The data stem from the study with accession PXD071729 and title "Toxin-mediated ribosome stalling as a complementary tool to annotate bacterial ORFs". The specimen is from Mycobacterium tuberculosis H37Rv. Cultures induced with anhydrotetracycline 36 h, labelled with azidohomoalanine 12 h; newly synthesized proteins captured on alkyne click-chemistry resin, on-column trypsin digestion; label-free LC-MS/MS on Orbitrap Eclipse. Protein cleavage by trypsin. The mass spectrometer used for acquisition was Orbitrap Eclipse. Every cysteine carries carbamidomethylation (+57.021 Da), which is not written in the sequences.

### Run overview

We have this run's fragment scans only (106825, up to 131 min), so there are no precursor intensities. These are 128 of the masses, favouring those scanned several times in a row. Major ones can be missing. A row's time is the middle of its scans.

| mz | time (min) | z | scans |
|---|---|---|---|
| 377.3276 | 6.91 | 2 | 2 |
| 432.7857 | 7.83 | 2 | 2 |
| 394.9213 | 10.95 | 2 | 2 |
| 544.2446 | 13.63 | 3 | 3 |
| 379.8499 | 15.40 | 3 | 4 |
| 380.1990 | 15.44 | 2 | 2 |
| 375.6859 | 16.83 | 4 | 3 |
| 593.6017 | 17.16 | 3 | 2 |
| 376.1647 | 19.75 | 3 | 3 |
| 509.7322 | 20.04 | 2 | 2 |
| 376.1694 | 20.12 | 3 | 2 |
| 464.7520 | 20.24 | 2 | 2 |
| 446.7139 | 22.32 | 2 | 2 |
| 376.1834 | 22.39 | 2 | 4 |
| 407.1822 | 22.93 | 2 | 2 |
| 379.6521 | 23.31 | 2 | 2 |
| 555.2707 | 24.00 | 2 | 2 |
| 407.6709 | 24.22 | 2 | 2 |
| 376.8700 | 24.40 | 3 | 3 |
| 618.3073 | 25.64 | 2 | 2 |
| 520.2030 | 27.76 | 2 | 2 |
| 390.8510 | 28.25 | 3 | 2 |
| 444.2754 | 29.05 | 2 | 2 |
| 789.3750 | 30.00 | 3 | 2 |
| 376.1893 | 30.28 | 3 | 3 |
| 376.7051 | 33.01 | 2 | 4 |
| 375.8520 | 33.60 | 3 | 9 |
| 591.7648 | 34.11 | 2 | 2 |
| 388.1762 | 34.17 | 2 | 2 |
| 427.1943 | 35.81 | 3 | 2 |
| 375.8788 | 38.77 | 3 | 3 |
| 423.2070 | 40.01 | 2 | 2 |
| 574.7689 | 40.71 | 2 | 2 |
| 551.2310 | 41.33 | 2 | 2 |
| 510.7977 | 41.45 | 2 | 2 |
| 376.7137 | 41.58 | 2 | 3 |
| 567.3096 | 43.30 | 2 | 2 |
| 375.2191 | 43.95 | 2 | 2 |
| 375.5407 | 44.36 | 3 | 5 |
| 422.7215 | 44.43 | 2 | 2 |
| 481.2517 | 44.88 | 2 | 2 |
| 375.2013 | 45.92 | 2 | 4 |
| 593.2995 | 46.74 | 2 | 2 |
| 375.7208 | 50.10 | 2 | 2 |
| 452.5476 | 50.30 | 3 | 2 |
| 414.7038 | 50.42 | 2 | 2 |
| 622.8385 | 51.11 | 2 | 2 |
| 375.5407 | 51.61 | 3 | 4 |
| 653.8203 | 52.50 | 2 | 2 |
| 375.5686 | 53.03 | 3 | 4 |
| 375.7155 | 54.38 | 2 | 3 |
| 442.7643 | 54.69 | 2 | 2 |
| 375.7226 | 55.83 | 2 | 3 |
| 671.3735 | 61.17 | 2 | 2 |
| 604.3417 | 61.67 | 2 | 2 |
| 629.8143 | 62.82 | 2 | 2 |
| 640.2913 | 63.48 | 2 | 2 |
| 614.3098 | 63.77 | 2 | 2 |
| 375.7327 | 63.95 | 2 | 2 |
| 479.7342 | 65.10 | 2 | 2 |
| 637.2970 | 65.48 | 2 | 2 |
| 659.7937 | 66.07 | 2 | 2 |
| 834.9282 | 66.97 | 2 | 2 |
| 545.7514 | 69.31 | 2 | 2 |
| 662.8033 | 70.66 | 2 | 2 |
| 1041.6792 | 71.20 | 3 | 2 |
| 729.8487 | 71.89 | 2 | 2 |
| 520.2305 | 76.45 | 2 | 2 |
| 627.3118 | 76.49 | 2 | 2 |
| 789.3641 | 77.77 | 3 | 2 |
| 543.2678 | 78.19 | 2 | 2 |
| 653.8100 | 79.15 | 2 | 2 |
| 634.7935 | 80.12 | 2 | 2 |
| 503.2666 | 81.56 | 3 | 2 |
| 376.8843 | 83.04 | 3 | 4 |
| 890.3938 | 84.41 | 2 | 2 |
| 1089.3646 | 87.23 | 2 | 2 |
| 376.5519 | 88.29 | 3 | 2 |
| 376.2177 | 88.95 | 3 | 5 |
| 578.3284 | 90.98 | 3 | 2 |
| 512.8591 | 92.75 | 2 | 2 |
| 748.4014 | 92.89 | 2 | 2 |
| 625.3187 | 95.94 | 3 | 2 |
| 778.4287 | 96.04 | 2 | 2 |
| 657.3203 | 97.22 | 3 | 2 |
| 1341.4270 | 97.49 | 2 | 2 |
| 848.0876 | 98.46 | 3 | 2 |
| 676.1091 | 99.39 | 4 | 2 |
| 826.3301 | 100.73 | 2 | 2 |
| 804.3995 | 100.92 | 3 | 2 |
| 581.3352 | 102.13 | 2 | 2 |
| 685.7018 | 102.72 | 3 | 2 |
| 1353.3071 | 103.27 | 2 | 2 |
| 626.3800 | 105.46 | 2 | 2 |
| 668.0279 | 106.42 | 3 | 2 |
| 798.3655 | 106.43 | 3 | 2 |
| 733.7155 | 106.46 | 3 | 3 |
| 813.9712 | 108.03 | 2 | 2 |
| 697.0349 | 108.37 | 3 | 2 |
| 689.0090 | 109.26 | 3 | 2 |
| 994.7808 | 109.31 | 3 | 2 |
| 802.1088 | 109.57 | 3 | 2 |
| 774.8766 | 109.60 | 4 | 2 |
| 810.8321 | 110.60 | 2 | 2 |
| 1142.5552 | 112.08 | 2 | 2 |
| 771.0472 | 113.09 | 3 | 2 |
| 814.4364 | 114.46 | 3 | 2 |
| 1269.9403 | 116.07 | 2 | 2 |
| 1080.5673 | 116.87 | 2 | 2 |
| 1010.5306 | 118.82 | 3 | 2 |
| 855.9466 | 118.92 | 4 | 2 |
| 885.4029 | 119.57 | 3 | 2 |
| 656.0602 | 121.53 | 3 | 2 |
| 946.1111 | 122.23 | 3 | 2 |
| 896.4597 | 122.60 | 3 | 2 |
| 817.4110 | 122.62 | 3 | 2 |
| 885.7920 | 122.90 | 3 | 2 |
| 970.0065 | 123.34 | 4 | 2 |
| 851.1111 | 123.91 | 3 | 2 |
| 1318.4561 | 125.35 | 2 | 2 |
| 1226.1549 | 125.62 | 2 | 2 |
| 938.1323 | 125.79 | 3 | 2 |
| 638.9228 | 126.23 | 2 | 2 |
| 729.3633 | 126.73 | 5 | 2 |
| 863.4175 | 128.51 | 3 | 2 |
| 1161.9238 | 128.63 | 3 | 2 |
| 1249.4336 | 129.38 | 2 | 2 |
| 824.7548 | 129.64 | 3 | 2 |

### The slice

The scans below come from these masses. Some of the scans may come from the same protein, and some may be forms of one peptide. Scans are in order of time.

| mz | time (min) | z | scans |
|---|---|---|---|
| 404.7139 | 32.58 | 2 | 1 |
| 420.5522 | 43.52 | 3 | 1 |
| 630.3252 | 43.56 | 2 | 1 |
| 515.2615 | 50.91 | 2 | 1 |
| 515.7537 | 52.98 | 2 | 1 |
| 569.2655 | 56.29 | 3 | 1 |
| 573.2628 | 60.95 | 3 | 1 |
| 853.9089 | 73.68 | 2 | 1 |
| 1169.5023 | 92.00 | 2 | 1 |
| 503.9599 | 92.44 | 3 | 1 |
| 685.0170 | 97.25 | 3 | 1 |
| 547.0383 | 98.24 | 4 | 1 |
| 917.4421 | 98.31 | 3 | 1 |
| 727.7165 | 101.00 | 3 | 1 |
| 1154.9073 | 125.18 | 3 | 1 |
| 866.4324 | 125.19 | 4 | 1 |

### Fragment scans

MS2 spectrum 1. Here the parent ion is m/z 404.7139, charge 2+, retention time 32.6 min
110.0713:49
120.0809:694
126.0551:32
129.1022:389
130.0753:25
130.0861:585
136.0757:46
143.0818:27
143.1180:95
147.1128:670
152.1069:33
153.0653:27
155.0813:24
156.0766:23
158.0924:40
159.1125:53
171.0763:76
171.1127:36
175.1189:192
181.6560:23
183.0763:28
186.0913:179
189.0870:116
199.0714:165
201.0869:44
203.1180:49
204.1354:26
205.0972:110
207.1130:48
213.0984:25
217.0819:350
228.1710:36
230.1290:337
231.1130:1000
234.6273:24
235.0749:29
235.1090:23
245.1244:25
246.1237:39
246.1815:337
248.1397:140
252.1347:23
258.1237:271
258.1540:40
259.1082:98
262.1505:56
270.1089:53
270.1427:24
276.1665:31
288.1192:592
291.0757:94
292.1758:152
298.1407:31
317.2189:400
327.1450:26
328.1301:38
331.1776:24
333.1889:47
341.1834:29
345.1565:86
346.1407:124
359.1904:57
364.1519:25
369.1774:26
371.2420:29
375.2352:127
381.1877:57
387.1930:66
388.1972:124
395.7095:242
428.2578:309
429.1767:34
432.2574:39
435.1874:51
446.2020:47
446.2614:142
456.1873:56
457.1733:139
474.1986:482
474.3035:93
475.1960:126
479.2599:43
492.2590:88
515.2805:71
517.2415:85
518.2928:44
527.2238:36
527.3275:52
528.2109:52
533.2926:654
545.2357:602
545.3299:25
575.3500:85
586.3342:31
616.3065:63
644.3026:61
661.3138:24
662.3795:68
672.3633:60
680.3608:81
Rank 1: QFSEAVK - firm
From: Isocitrate lyase (icl, P9WKK7)
Marked peaks: y1 = 147.11, y2 = 246.18, y3 = 317.22, y4 = 446.26, y5 = 533.29, y6 = 680.36, y1-H2O = 129.10, y1-NH3 = 130.09, y2-H2O = 228.17, y5-H2O = 515.28, b2-H2O = 258.12, b2-NH3 = 259.11, b3-H2O = 345.16, b3-NH3 = 346.14, b4-H2O = 474.20, b5-H2O = 545.24, b6-H2O = 644.30, a2 = 248.14, precursor-H2O 2+ = 395.71, int. AV-CO = 143.12, int. AV = 171.11, int. EA-H2O = 183.08, int. SE-CO = 189.09, int. SE-H2O = 199.07, int. EA = 201.09, int. FS-CO = 207.11, int. SE = 217.08, int. FS = 235.11, int. SEA-H2O = 270.11, int. SEA = 288.12, int. FSE = 364.15, int. FSEA = 435.19, Imm-F = 120.08

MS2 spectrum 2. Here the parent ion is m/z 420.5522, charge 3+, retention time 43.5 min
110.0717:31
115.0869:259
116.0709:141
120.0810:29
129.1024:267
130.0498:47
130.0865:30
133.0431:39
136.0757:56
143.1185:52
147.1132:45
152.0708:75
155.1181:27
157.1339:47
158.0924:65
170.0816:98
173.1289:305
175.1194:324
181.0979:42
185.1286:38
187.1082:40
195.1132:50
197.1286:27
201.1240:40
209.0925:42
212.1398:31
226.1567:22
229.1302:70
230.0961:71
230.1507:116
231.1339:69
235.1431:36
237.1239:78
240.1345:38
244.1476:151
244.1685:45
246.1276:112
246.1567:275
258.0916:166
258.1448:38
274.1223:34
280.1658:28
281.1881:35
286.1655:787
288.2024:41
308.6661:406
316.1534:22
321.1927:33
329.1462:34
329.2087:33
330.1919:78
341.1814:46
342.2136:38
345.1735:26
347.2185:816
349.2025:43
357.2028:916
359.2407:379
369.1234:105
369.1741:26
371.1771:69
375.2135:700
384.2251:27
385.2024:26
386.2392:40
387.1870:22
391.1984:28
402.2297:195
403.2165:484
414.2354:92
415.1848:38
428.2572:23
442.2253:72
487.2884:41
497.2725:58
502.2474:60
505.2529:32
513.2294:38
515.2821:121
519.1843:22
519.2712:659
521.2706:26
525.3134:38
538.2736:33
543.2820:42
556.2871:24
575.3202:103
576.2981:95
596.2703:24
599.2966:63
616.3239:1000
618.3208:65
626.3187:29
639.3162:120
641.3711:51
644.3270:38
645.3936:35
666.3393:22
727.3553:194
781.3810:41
Rank 1: TKN(deam)GIEPCIAR - good
From: Isocitrate lyase (icl, P9WKK7)
Marked peaks: y1 = 175.12, y2 = 246.16, y3 = 359.24, y4 = 519.27, y5 = 616.32, y5 2+ = 308.67, b2 = 230.15, b3 = 345.17, b5 = 515.28, b5 2+ = 258.14, b6 = 644.33, y1-NH3 = 158.09, y2-NH3 = 229.13, y3-NH3 = 342.21, y4-NH3 = 502.25, y5-NH3 = 599.30, y6-H2O = 727.36, b2-H2O = 212.14, b5-H2O = 497.27, b6-H2O = 626.32, a5 = 487.29, int. PCI = 371.18, int. KN(deam)GI = 414.24, int. N(deam)GIE = 415.18, Imm-C(cam) = 133.04

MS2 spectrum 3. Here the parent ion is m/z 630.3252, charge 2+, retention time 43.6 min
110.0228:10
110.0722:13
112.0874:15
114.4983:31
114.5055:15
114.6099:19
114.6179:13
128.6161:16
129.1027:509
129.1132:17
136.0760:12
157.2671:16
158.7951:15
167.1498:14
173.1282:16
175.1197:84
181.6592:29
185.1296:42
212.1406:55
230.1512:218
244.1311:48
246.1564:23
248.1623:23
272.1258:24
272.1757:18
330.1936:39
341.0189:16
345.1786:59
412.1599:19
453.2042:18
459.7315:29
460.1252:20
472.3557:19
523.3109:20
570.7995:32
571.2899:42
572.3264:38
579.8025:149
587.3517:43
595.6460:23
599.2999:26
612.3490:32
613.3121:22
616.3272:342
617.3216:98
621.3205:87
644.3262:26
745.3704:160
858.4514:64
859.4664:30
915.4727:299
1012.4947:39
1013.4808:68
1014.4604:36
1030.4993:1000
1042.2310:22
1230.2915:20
Same neutral mass as scan 2, at another charge and at about the same time. The peaks in common include scan 2's b2, b3, b6, y1, y2 and y5.
Rank 1: TKN(deam)GIEPCIAR - firm
From: Isocitrate lyase (icl, P9WKK7)
Marked peaks: y1 = 175.12, y2 = 246.16, y5 = 616.33, y6 = 745.37, y7 = 858.45, y8 = 915.47, y9 = 1030.50, y10 2+ = 579.80, b2 = 230.15, b3 = 345.18, b6 = 644.33, y5-NH3 = 599.30, y9-H2O = 1012.49, y9-NH3 = 1013.48, y10-H2O 2+ = 570.80, y10-NH3 2+ = 571.29, b2-H2O = 212.14, precursor-H2O 2+ = 621.32, int. IA = 185.13, int. KN(deam) = 244.13, Imm-R-NH3 = 112.09, Imm-R = 129.11

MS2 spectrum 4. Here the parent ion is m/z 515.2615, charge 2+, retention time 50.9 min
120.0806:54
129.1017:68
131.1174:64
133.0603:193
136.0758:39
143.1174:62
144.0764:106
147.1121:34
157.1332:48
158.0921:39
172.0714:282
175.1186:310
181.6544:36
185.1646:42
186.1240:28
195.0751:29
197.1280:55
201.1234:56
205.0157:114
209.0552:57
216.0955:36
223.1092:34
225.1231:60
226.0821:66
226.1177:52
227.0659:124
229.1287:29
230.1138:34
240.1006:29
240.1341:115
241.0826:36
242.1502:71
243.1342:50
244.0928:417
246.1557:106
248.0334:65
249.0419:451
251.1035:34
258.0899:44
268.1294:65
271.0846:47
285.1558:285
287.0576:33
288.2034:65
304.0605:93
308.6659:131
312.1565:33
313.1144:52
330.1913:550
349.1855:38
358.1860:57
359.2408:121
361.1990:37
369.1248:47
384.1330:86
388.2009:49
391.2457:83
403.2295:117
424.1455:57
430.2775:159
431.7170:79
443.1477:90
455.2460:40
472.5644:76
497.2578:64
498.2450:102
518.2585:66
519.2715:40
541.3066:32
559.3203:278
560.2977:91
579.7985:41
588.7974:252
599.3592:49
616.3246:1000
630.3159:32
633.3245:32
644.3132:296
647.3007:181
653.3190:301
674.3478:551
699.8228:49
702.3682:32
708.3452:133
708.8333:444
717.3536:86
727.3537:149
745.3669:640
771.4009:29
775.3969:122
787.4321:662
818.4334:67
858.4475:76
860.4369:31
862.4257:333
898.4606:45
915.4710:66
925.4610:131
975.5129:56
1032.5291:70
Relative to scan 2, this peptide measures about 230.13 Da lighter. The peaks in common include scan 2's y1, y2, y3, y4, y5 and y5 2+. Shifted by that mass: that scan's b5 to 285.16 (b3 here).
Rank 1: NGIEPCIAR - firm
From: Isocitrate lyase (icl, P9WKK7)
Marked peaks: y1 = 175.12, y2 = 246.16, y3 = 359.24, y4 = 519.27, y5 = 616.32, y5 2+ = 308.67, y6 = 745.37, y7 = 858.45, y8 = 915.47, b2 = 172.07, b3 = 285.16, y1-NH3 = 158.09, y2-NH3 = 229.13, y6-H2O = 727.35, b3-NH3 = 268.13, a2 = 144.08

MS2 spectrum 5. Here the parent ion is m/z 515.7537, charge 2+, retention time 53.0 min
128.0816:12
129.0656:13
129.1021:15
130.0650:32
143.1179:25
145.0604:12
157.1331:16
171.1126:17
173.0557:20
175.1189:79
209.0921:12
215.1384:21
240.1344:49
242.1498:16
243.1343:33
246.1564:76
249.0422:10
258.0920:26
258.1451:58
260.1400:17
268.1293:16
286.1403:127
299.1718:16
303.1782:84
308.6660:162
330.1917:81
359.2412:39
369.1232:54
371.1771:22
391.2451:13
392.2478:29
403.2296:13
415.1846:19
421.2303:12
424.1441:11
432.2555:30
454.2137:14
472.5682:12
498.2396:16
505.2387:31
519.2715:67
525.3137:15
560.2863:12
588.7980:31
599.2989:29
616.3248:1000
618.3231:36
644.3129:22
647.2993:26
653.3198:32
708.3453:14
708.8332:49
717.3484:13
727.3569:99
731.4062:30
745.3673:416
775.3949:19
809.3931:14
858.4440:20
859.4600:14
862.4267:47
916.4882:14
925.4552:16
Relative to scan 4, the neutral mass is about 0.98 Da heavier. The peaks in common include scan 4's y1, y2, y3, y4, y5, y5 2+, y6 and y7. Shifted by that mass: scan 4's b2 to 173.06, b3 to 286.14.
Rank 1: N(deam)GIEPCIAR - firm
From: Isocitrate lyase (icl, P9WKK7)
Marked peaks: y1 = 175.12, y2 = 246.16, y3 = 359.24, y4 = 519.27, y4 2+ = 260.14, y5 = 616.32, y5 2+ = 308.67, y6 = 745.37, y7 = 858.44, b2 = 173.06, b3 = 286.14, b4 = 415.18, y5-NH3 = 599.30, y6-H2O = 727.36, b3-H2O = 268.13, a2 = 145.06, a3 = 258.15, int. GI-CO = 143.12, int. GI = 171.11, int. IE-CO = 215.14, int. IE = 243.13, int. PC = 258.09, int. PCI = 371.18

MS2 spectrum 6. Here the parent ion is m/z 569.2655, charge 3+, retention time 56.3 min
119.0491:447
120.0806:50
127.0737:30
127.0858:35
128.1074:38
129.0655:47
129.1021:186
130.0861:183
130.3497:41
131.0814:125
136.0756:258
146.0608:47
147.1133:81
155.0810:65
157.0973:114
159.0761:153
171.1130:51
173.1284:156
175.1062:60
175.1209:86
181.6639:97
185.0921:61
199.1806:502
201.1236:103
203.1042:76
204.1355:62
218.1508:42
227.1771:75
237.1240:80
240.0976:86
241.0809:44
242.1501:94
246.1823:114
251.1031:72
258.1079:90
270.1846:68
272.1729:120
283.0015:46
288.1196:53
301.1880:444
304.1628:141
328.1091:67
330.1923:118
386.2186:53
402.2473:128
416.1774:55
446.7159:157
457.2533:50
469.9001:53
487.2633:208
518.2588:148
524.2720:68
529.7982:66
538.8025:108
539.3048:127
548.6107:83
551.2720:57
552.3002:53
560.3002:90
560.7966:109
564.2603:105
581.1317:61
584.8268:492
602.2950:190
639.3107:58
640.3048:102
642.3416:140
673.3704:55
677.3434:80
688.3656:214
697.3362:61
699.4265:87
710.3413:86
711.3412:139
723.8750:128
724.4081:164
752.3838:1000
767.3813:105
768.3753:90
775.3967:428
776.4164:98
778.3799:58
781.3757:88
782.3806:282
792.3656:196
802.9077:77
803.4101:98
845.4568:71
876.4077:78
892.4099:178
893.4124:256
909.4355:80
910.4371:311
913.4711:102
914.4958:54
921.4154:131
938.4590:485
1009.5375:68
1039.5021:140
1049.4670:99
Rank 1: SAEQIQQEW(kyn)DTNPR - tentative
From: Isocitrate lyase (icl, P9WKK7), if the peptide is right
Marked peaks: y1 = 175.12, y2 = 272.17, y3 = 386.22, y4 = 487.26, y5 = 602.30, y6 = 792.37, y7 = 921.42, y8 = 1049.47, b2 = 159.08, b3 = 288.12, b4 = 416.18, b6-H2O = 639.31, b6-NH3 = 640.30, b7-H2O = 767.38, a2 = 131.08

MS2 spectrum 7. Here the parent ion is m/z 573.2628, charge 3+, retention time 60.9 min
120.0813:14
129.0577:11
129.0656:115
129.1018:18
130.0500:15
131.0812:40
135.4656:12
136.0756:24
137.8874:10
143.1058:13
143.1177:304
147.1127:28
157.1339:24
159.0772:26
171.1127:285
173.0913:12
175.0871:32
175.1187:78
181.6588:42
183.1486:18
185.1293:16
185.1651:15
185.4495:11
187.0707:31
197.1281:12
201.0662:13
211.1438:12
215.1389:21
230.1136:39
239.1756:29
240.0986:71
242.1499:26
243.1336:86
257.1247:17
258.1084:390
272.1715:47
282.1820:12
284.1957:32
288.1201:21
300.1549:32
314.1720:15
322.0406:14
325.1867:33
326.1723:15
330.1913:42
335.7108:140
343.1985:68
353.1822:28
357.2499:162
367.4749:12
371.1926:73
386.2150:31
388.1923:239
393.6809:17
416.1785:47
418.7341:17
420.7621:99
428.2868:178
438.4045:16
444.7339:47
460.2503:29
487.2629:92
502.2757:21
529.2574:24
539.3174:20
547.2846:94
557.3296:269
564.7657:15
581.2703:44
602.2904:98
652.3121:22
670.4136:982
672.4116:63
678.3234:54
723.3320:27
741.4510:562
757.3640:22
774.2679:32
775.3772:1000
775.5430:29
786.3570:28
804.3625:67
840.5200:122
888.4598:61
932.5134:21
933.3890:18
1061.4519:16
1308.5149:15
Rank 1: SAEQIQQEW(ox)DTNPR - tentative
From: Isocitrate lyase (icl, P9WKK7), if the peptide is right
Marked peaks: y1 = 175.12, y2 = 272.17, y3 = 386.22, y4 = 487.26, y5 = 602.29, y6 = 804.36, y8 = 1061.45, b2 = 159.08, b3 = 288.12, b4 = 416.18, b5 = 529.26, y6-H2O = 786.36, y6-H2O 2+ = 393.68, a2 = 131.08

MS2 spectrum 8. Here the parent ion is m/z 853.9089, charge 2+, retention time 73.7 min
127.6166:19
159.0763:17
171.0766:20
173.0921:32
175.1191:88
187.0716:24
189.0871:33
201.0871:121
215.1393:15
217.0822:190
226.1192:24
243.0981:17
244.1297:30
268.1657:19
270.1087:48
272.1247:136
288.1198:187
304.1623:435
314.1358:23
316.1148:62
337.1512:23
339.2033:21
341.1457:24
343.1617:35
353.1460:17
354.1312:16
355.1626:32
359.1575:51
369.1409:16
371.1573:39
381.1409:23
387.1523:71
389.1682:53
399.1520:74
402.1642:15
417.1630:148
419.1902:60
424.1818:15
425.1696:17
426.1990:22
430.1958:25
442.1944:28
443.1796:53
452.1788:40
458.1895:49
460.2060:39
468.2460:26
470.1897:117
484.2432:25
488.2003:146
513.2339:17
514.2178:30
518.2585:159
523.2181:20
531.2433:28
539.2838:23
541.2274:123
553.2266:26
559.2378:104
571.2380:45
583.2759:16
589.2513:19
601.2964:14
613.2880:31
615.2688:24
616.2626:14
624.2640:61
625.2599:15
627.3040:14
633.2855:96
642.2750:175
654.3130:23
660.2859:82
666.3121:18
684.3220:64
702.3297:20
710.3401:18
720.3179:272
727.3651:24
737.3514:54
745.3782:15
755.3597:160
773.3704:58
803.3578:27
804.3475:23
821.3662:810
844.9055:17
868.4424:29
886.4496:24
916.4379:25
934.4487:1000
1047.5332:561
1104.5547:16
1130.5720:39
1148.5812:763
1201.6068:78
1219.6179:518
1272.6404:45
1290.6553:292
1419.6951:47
Rank 1: TDAEAATLITSDVDER - firm
From: Isocitrate lyase (icl, P9WKK7)
Marked peaks: y1 = 175.12, y2 = 304.16, y3 = 419.19, y4 = 518.26, y5 = 633.29, y6 = 720.32, y7 = 821.37, y8 = 934.45, y9 = 1047.53, y10 = 1148.58, y11 = 1219.62, y12 = 1290.66, y13 = 1419.70, b2 = 217.08, b3 = 288.12, b4 = 417.16, b5 = 488.20, b6 = 559.24, b7 = 660.29, b8 = 773.37, b9 = 886.45, y3-NH3 = 402.16, y5-H2O = 615.27, y5-NH3 = 616.26, y7-H2O = 803.36, y8-H2O = 916.44, y10-H2O = 1130.57, y11-H2O = 1201.61, y12-H2O = 1272.64, b3-H2O = 270.11, b4-H2O = 399.15, b5-H2O = 470.19, b6-H2O = 541.23, b7-H2O = 642.28, b8-H2O = 755.36, b9-H2O = 868.44, a2 = 189.09, a4 = 389.17, a5 = 460.21, a6 = 531.24, a8 = 745.38, precursor-H2O 2+ = 844.91, int. DA-CO = 159.08, int. AT = 173.09, int. DA = 187.07, int. AE = 201.09, int. TL = 215.14, int. AAT-H2O = 226.12, int. AAT = 244.13, int. AEA = 272.12, int. DAE = 316.11, int. AEAA = 343.16, int. DAEA = 387.15

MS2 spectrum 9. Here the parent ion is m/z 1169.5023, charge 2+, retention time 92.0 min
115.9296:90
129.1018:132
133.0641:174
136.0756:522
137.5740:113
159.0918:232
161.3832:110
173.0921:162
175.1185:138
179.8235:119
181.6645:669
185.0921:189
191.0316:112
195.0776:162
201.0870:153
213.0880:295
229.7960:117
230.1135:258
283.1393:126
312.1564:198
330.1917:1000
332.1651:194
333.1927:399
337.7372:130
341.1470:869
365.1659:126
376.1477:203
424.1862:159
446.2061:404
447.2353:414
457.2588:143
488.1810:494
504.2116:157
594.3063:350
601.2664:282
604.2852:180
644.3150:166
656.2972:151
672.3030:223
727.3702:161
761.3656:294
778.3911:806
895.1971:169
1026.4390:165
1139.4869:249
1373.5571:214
Rank 1: AEYPDQM(ox)LAYNCSPSFNWK at M+1 - good
From: Isocitrate lyase (icl, P9WKK7)
Marked peaks: y2 = 333.19, y3 = 447.24, y4 = 594.31, y6 = 778.39, y9 = 1139.49, b2 = 201.09, y1-H2O = 129.10, y6-NH3 = 761.37, a2 = 173.09, int. M(ox)LA = 332.17, int. PDQ = 341.15, int. YPD = 376.15, int. PSFN = 446.21, int. PDQM(ox) = 488.18, int. YPDQ = 504.21, int. PDQM(ox)L = 601.27, int. PDQM(ox)LA = 672.30, Imm-Y = 136.08, Imm-W = 159.09

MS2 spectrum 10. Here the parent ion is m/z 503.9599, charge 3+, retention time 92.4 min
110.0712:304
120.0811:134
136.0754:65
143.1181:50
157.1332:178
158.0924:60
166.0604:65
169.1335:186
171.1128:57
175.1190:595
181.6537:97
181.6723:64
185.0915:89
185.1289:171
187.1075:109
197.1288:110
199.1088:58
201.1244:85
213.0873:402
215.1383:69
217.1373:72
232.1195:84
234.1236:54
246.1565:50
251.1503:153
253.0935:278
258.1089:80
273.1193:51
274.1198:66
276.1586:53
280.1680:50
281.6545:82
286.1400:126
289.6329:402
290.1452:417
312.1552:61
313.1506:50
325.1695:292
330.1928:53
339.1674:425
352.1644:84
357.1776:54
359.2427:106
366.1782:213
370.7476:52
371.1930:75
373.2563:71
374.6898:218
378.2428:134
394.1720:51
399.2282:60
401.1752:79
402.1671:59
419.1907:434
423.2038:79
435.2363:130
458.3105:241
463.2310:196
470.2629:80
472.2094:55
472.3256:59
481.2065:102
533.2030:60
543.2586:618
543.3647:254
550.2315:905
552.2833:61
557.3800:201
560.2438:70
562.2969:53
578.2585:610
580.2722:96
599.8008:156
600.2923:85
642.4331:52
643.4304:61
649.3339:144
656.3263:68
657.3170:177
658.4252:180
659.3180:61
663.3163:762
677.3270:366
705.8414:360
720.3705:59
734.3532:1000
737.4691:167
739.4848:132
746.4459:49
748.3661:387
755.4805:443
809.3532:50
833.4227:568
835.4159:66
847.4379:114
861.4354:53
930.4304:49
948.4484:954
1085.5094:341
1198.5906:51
Rank 1: LAADVADVPTVVIAR - good
From: Isocitrate lyase (icl, P9WKK7)
Marked peaks: y1 = 175.12, y2 = 246.16, y3 = 359.24, y4 = 458.31, y5 = 557.38, y6 = 658.43, y7 = 755.48, y7 2+ = 378.24, b2 = 185.13, b4 = 371.19, b5 = 470.26, b7 = 656.33, y1-NH3 = 158.09, y7-H2O = 737.47, a2 = 157.13
Likely also present: VPDIHDVALMEDR (3+), giving b2 = 197.13, y2 = 290.15, b3 = 312.16, y3 = 419.19, y4 = 550.23, b5 = 562.30, y5 = 663.32, b6 = 677.33, y6 = 734.35, y7 = 833.42, b8 = 847.44, y8 = 948.45, y9 = 1085.51, y10 = 1198.59

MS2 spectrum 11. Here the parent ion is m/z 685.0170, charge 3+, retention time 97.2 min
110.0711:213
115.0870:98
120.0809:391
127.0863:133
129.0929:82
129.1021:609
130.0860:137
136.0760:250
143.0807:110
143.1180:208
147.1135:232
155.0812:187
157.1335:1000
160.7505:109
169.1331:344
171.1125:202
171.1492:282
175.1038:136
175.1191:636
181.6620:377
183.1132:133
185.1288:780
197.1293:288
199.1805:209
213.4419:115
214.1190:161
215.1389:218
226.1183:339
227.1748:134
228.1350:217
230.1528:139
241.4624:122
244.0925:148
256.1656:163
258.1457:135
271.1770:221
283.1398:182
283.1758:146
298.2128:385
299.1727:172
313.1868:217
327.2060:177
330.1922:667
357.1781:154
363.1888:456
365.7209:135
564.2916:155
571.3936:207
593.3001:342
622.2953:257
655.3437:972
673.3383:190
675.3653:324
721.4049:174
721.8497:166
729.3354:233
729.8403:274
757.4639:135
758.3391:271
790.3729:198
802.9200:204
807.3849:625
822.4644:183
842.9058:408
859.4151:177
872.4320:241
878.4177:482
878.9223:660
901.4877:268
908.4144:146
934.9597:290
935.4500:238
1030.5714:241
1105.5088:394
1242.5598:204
Rank 1: ALIAAGVAGSHWEDQLASEK - firm
From: Isocitrate lyase (icl, P9WKK7)
Marked peaks: y1 = 147.11, y3 = 363.19, y6 = 675.37, y9 = 1105.51, y10 = 1242.56, y13 2+ = 729.34, y15 2+ = 807.38, y16 2+ = 842.91, y17 2+ = 878.42, y18 2+ = 934.96, b2 = 185.13, b3 = 298.21, y1-H2O = 129.10, y1-NH3 = 130.09, y2-H2O = 258.15, a2 = 157.13, int. AGV = 228.14, int. IAA = 256.17, int. AAGV = 299.17, int. QLA = 313.19, int. DQL = 357.18, Imm-H = 110.07, y13 2+ iso1 = 729.84, y17 2+ iso1 = 878.92

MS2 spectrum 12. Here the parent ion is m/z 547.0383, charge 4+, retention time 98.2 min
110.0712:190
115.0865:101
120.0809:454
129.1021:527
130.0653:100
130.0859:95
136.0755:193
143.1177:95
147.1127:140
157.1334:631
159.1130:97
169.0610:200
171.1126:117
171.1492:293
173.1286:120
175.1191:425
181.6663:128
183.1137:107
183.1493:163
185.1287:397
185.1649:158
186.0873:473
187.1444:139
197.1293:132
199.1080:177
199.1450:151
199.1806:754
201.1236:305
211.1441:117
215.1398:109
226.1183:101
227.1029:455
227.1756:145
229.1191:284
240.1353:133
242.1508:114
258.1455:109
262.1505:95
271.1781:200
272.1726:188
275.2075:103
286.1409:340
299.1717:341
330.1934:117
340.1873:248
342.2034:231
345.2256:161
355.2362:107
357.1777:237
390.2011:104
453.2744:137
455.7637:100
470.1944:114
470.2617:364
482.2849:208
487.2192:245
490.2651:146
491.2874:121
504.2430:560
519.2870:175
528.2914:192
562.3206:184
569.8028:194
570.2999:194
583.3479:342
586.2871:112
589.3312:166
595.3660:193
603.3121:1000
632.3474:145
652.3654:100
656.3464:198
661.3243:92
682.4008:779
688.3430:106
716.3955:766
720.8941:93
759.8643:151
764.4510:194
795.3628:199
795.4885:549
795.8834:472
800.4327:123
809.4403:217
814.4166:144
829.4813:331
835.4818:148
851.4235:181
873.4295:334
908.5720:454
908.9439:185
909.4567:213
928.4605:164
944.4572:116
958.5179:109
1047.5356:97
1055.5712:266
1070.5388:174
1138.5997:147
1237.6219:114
Rank 1: ALIAAGVAGSHW(kyn)EDQLASEKK - tentative
From: Isocitrate lyase (icl, P9WKK7), if the peptide is right
Marked peaks: y1 = 147.11, y2 = 275.21, y4 = 491.29, y5 = 562.32, y9 = 1047.54, y10 = 1237.62, y13 2+ = 759.86, y16 2+ = 873.43, y17 2+ = 908.94, y18 2+ = 944.46, b2 = 185.13, b12 = 1138.60, b12 2+ = 569.80, y1-H2O = 129.10, y1-NH3 = 130.09, a2 = 157.13, Imm-H = 110.07, b12 2+ iso1 = 570.30

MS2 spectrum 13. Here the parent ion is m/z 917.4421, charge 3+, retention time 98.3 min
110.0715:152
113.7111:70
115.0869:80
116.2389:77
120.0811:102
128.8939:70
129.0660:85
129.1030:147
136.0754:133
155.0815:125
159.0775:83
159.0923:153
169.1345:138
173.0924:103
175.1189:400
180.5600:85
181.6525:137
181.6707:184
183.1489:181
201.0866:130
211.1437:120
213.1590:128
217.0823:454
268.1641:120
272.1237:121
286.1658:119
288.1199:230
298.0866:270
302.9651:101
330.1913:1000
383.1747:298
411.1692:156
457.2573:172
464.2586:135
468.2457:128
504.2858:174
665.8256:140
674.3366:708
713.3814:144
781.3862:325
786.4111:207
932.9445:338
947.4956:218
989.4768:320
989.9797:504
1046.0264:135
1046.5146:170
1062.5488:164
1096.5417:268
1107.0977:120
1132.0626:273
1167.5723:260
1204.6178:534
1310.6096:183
Against scan 8, this peptide measures about 1043.50 Da heavier. Shared peaks include that scan's b2, b3 and y1.
Rank 1: TDAEAATLITSDVDERDQPFITGER - firm
From: Isocitrate lyase (icl, P9WKK7)
Marked peaks: y1 = 175.12, y8 = 947.50, y11 2+ = 674.34, y13 2+ = 781.39, y16 2+ = 932.94, y17 2+ = 989.48, y18 2+ = 1046.03, y19 2+ = 1096.54, y20 2+ = 1132.06, y21 2+ = 1167.57, b2 = 217.08, b3 = 288.12, y11-NH3 2+ = 665.83, int. AEA = 272.12, Imm-F = 120.08, y17 2+ iso1 = 989.98

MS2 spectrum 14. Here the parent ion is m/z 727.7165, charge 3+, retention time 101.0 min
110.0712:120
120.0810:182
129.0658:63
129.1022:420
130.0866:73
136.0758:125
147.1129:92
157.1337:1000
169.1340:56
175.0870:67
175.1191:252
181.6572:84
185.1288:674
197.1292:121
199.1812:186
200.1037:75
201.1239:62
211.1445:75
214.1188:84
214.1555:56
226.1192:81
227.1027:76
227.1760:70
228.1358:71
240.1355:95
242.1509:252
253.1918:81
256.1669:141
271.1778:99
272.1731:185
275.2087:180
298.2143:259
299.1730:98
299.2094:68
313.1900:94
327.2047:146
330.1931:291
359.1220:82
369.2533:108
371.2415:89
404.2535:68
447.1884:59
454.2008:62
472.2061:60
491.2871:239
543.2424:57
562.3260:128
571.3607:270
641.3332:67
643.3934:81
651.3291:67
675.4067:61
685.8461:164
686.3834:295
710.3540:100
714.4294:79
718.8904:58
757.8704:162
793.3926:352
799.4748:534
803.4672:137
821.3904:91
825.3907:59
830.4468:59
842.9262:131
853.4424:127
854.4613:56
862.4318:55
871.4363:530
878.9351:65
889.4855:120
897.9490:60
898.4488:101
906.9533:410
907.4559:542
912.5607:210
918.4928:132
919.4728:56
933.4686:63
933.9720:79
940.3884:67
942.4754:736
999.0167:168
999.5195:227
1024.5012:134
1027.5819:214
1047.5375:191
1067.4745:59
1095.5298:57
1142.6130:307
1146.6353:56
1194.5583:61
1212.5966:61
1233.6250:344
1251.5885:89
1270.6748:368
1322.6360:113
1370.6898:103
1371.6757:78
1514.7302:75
Against scan 11, the neutral mass is about 128.10 Da heavier. Recurring here: that scan's b2, b3 and y1. Moved by the same mass, divided by the ion's charge: that scan's y3 to 491.29 (y4 here), y6 to 803.47 (y7 here), y9 to 1233.63 (y10 here), y13 2+ to 793.39 (y14 2+ here), y15 2+ to 871.44 (y16 2+ here).
Rank 1: ALIAAGVAGSHWEDQLASEKK - firm
From: Isocitrate lyase (icl, P9WKK7)
Marked peaks: y1 = 147.11, y2 = 275.21, y3 = 404.25, y4 = 491.29, y5 = 562.33, y6 = 675.41, y7 = 803.47, y8 = 918.49, y9 = 1047.54, y10 = 1233.63, y11 = 1370.69, y11 2+ = 685.85, y13 = 1514.73, y13 2+ = 757.87, y14 2+ = 793.39, y15 2+ = 842.93, y16 2+ = 871.44, y17 2+ = 906.95, y18 2+ = 942.48, y19 2+ = 999.02, b2 = 185.13, b3 = 298.21, b4 = 369.25, y1-H2O = 129.10, y1-NH3 = 130.09, y16-H2O 2+ = 862.43, y17-H2O 2+ = 897.95, y17-NH3 2+ = 898.45, y18-H2O 2+ = 933.47, y18-NH3 2+ = 933.97, a2 = 157.13, int. AG = 129.07, int. LI-CO = 199.18, int. AAG = 200.10, int. LI = 227.18, int. AGV = 228.14, int. IAA = 256.17, int. AAGV = 299.17, Imm-H = 110.07, y17 2+ iso1 = 907.46, y19 2+ iso1 = 999.52
Likely also present: ALGADDIIDTVVPR (2+), giving y1 = 175.12, b3 = 242.15, y2 = 272.17, b4 = 313.19, y3 = 371.24, b6 = 543.24, y5 = 571.36, y6 = 686.38, y7 = 799.47, y8 = 912.56, y9 = 1027.58, y10 = 1142.61, y12 = 1270.67

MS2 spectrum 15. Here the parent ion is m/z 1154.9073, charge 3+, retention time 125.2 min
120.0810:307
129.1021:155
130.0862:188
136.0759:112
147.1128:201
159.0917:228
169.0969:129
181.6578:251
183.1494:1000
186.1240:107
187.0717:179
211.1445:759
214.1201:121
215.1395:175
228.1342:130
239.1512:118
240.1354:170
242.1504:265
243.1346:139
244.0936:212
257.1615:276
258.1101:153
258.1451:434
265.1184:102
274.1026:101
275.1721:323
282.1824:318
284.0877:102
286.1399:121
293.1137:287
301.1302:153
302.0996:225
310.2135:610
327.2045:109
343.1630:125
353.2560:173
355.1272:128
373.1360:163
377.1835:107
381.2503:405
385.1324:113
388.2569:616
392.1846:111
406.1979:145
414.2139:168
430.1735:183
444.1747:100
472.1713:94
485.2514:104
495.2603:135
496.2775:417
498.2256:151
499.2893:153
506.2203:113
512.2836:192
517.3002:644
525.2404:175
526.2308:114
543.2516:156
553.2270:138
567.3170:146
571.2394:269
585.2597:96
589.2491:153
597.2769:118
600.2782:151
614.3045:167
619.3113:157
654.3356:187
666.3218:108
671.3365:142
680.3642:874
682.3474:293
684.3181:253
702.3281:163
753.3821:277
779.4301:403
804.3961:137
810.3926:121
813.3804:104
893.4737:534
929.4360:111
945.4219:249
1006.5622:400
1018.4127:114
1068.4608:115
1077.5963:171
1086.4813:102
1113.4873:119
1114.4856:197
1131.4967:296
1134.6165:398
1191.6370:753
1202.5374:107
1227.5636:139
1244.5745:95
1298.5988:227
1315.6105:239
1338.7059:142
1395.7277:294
Rank 1: IEGDTSVENWLAPIVADGEAGFGGALNVYELQK - firm
From: Isocitrate lyase (icl, P9WKK7)
Marked peaks: y1 = 147.11, y2 = 275.17, y3 = 388.26, y4 = 517.30, y5 = 680.36, y6 = 779.43, y7 = 893.47, y8 = 1006.56, y9 = 1077.60, y10 = 1134.62, y11 = 1191.64, y12 = 1338.71, y13 = 1395.73, b2 = 243.13, b7 = 702.33, b9 = 945.42, b10 = 1131.50, b11 = 1244.57, b12 = 1315.61, y1-H2O = 129.10, y1-NH3 = 130.09, y2-H2O = 257.16, y2-NH3 = 258.15, y4-H2O = 499.29, b5-H2O = 498.23, b7-H2O = 684.32, b10-H2O = 1113.49, b11-NH3 = 1227.56, b12-NH3 = 1298.60, a2 = 215.14, int. AP = 169.10, int. PI-CO = 183.15, int. NV-CO = 186.12, int. EG = 187.07, int. PI = 211.14, int. NV = 214.12, int. LN = 228.13, int. LQ = 242.15, int. EN = 244.09, int. GEA = 258.11, int. YE-CO = 265.12, int. GDT = 274.10, int. LAP = 282.18, int. EGD-H2O = 284.09, int. VAD = 286.14, int. YE = 293.11, int. NW = 301.13, int. EGD = 302.10, int. PIV = 310.21, int. LNV = 327.20, int. VEN = 343.16, int. ADGE = 373.14, int. NVY = 377.18, int. APIV = 381.25, int. VYE = 392.18, int. YEL = 406.20, int. NWL = 414.21, int. ENW = 430.17, int. NWLA = 485.25, int. PIVAD = 496.28, Imm-F = 120.08, Imm-Y = 136.08, Imm-W = 159.09

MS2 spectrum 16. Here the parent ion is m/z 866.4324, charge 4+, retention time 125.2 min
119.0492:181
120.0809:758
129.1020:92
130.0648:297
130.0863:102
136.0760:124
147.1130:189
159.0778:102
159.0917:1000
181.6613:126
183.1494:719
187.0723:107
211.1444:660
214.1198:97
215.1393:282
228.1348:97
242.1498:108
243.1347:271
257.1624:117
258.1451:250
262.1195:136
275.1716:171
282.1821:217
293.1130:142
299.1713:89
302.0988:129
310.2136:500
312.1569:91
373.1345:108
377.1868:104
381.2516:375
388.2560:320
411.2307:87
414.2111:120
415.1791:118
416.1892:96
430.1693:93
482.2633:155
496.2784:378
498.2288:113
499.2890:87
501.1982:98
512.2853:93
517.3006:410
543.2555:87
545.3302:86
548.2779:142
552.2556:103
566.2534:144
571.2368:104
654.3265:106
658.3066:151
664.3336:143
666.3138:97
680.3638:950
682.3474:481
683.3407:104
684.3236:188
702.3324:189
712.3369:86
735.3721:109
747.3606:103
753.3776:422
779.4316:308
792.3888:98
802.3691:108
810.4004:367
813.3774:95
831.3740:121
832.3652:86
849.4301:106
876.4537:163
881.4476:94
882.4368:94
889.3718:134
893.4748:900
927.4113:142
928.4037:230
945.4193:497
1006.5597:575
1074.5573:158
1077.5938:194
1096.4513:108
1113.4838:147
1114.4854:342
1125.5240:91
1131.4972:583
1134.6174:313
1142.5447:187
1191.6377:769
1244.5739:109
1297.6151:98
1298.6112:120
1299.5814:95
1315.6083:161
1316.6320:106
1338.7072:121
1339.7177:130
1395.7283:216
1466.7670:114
The same neutral mass as scan 15, at another charge and at about the same time. Shared peaks include that scan's y6, y7, y8, y9, y10, y11, y12 and y13.
Rank 1: IEGDTSVENWLAPIVADGEAGFGGALNVYELQK - firm
From: Isocitrate lyase (icl, P9WKK7)
Marked peaks: y1 = 147.11, y2 = 275.17, y3 = 388.26, y4 = 517.30, y5 = 680.36, y6 = 779.43, y7 = 893.47, y8 = 1006.56, y9 = 1077.59, y10 = 1134.62, y11 = 1191.64, y12 = 1338.71, y13 = 1395.73, y14 = 1466.77, y21 2+ = 1074.56, b2 = 243.13, b4 = 415.18, b7 = 702.33, b8 = 831.37, b9 = 945.42, b10 = 1131.50, b11 = 1244.57, b12 = 1315.61, y1-H2O = 129.10, y1-NH3 = 130.09, y2-H2O = 257.16, y2-NH3 = 258.15, y4-H2O = 499.29, y7-NH3 = 876.45, b7-H2O = 684.32, b9-H2O = 927.41, b10-H2O = 1113.48, b12-H2O = 1297.62, a2 = 215.14, int. EG-CO = 159.08, int. PI-CO = 183.15, int. EG = 187.07, int. PI = 211.14, int. NV = 214.12, int. LN = 228.13, int. LQ = 242.15, int. GFG = 262.12, int. LAP = 282.18, int. YE = 293.11, int. ALN = 299.17, int. EGD = 302.10, int. PIV = 310.21, int. ADGE = 373.13, int. APIV = 381.25, int. NWL = 414.21, int. ENW = 430.17, int. PIVAD = 496.28, int. ENWL = 543.26, Imm-F = 120.08, Imm-Y = 136.08, Imm-W = 159.09, b12-H2O iso1 = 1298.61, y12 iso1 = 1339.72

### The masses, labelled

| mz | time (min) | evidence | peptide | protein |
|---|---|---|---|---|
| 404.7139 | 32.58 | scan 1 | QFSEAVK | icl |
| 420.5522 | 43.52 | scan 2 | TKN(deam)GIEPCIAR | icl |
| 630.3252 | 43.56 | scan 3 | TKN(deam)GIEPCIAR | icl |
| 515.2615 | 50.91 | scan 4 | NGIEPCIAR | icl |
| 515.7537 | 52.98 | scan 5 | N(deam)GIEPCIAR | icl |
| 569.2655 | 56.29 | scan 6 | SAEQIQQEW(kyn)DTNPR (only a guess) | icl, if the peptide is right |
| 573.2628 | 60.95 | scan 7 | SAEQIQQEW(ox)DTNPR (only a guess) | icl, if the peptide is right |
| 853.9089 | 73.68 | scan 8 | TDAEAATLITSDVDER | icl |
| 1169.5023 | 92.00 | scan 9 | AEYPDQM(ox)LAYNCSPSFNWK at M+1 | icl |
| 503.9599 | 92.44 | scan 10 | LAADVADVPTVVIAR | icl |
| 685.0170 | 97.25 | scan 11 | ALIAAGVAGSHWEDQLASEK | icl |
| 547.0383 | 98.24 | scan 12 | ALIAAGVAGSHW(kyn)EDQLASEKK (only a guess) | icl, if the peptide is right |
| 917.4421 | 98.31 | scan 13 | TDAEAATLITSDVDERDQPFITGER | icl |
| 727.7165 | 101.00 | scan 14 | ALIAAGVAGSHWEDQLASEKK | icl |
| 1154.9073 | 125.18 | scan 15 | IEGDTSVENWLAPIVADGEAGFGGALNVYELQK | icl |
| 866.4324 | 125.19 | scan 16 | IEGDTSVENWLAPIVADGEAGFGGALNVYELQK | icl |

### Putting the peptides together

- Scans 1, 2, 3, 4, 5, 8, 9, 10, 11, 13, 14, 15 and 16: 10 peptides of Isocitrate lyase (icl, P9WKK7). These scans cover residues 137-190, 214-253, 261-271 and 296-321 of its 428 residues. Scans 6, 7 and 12 may belong here too.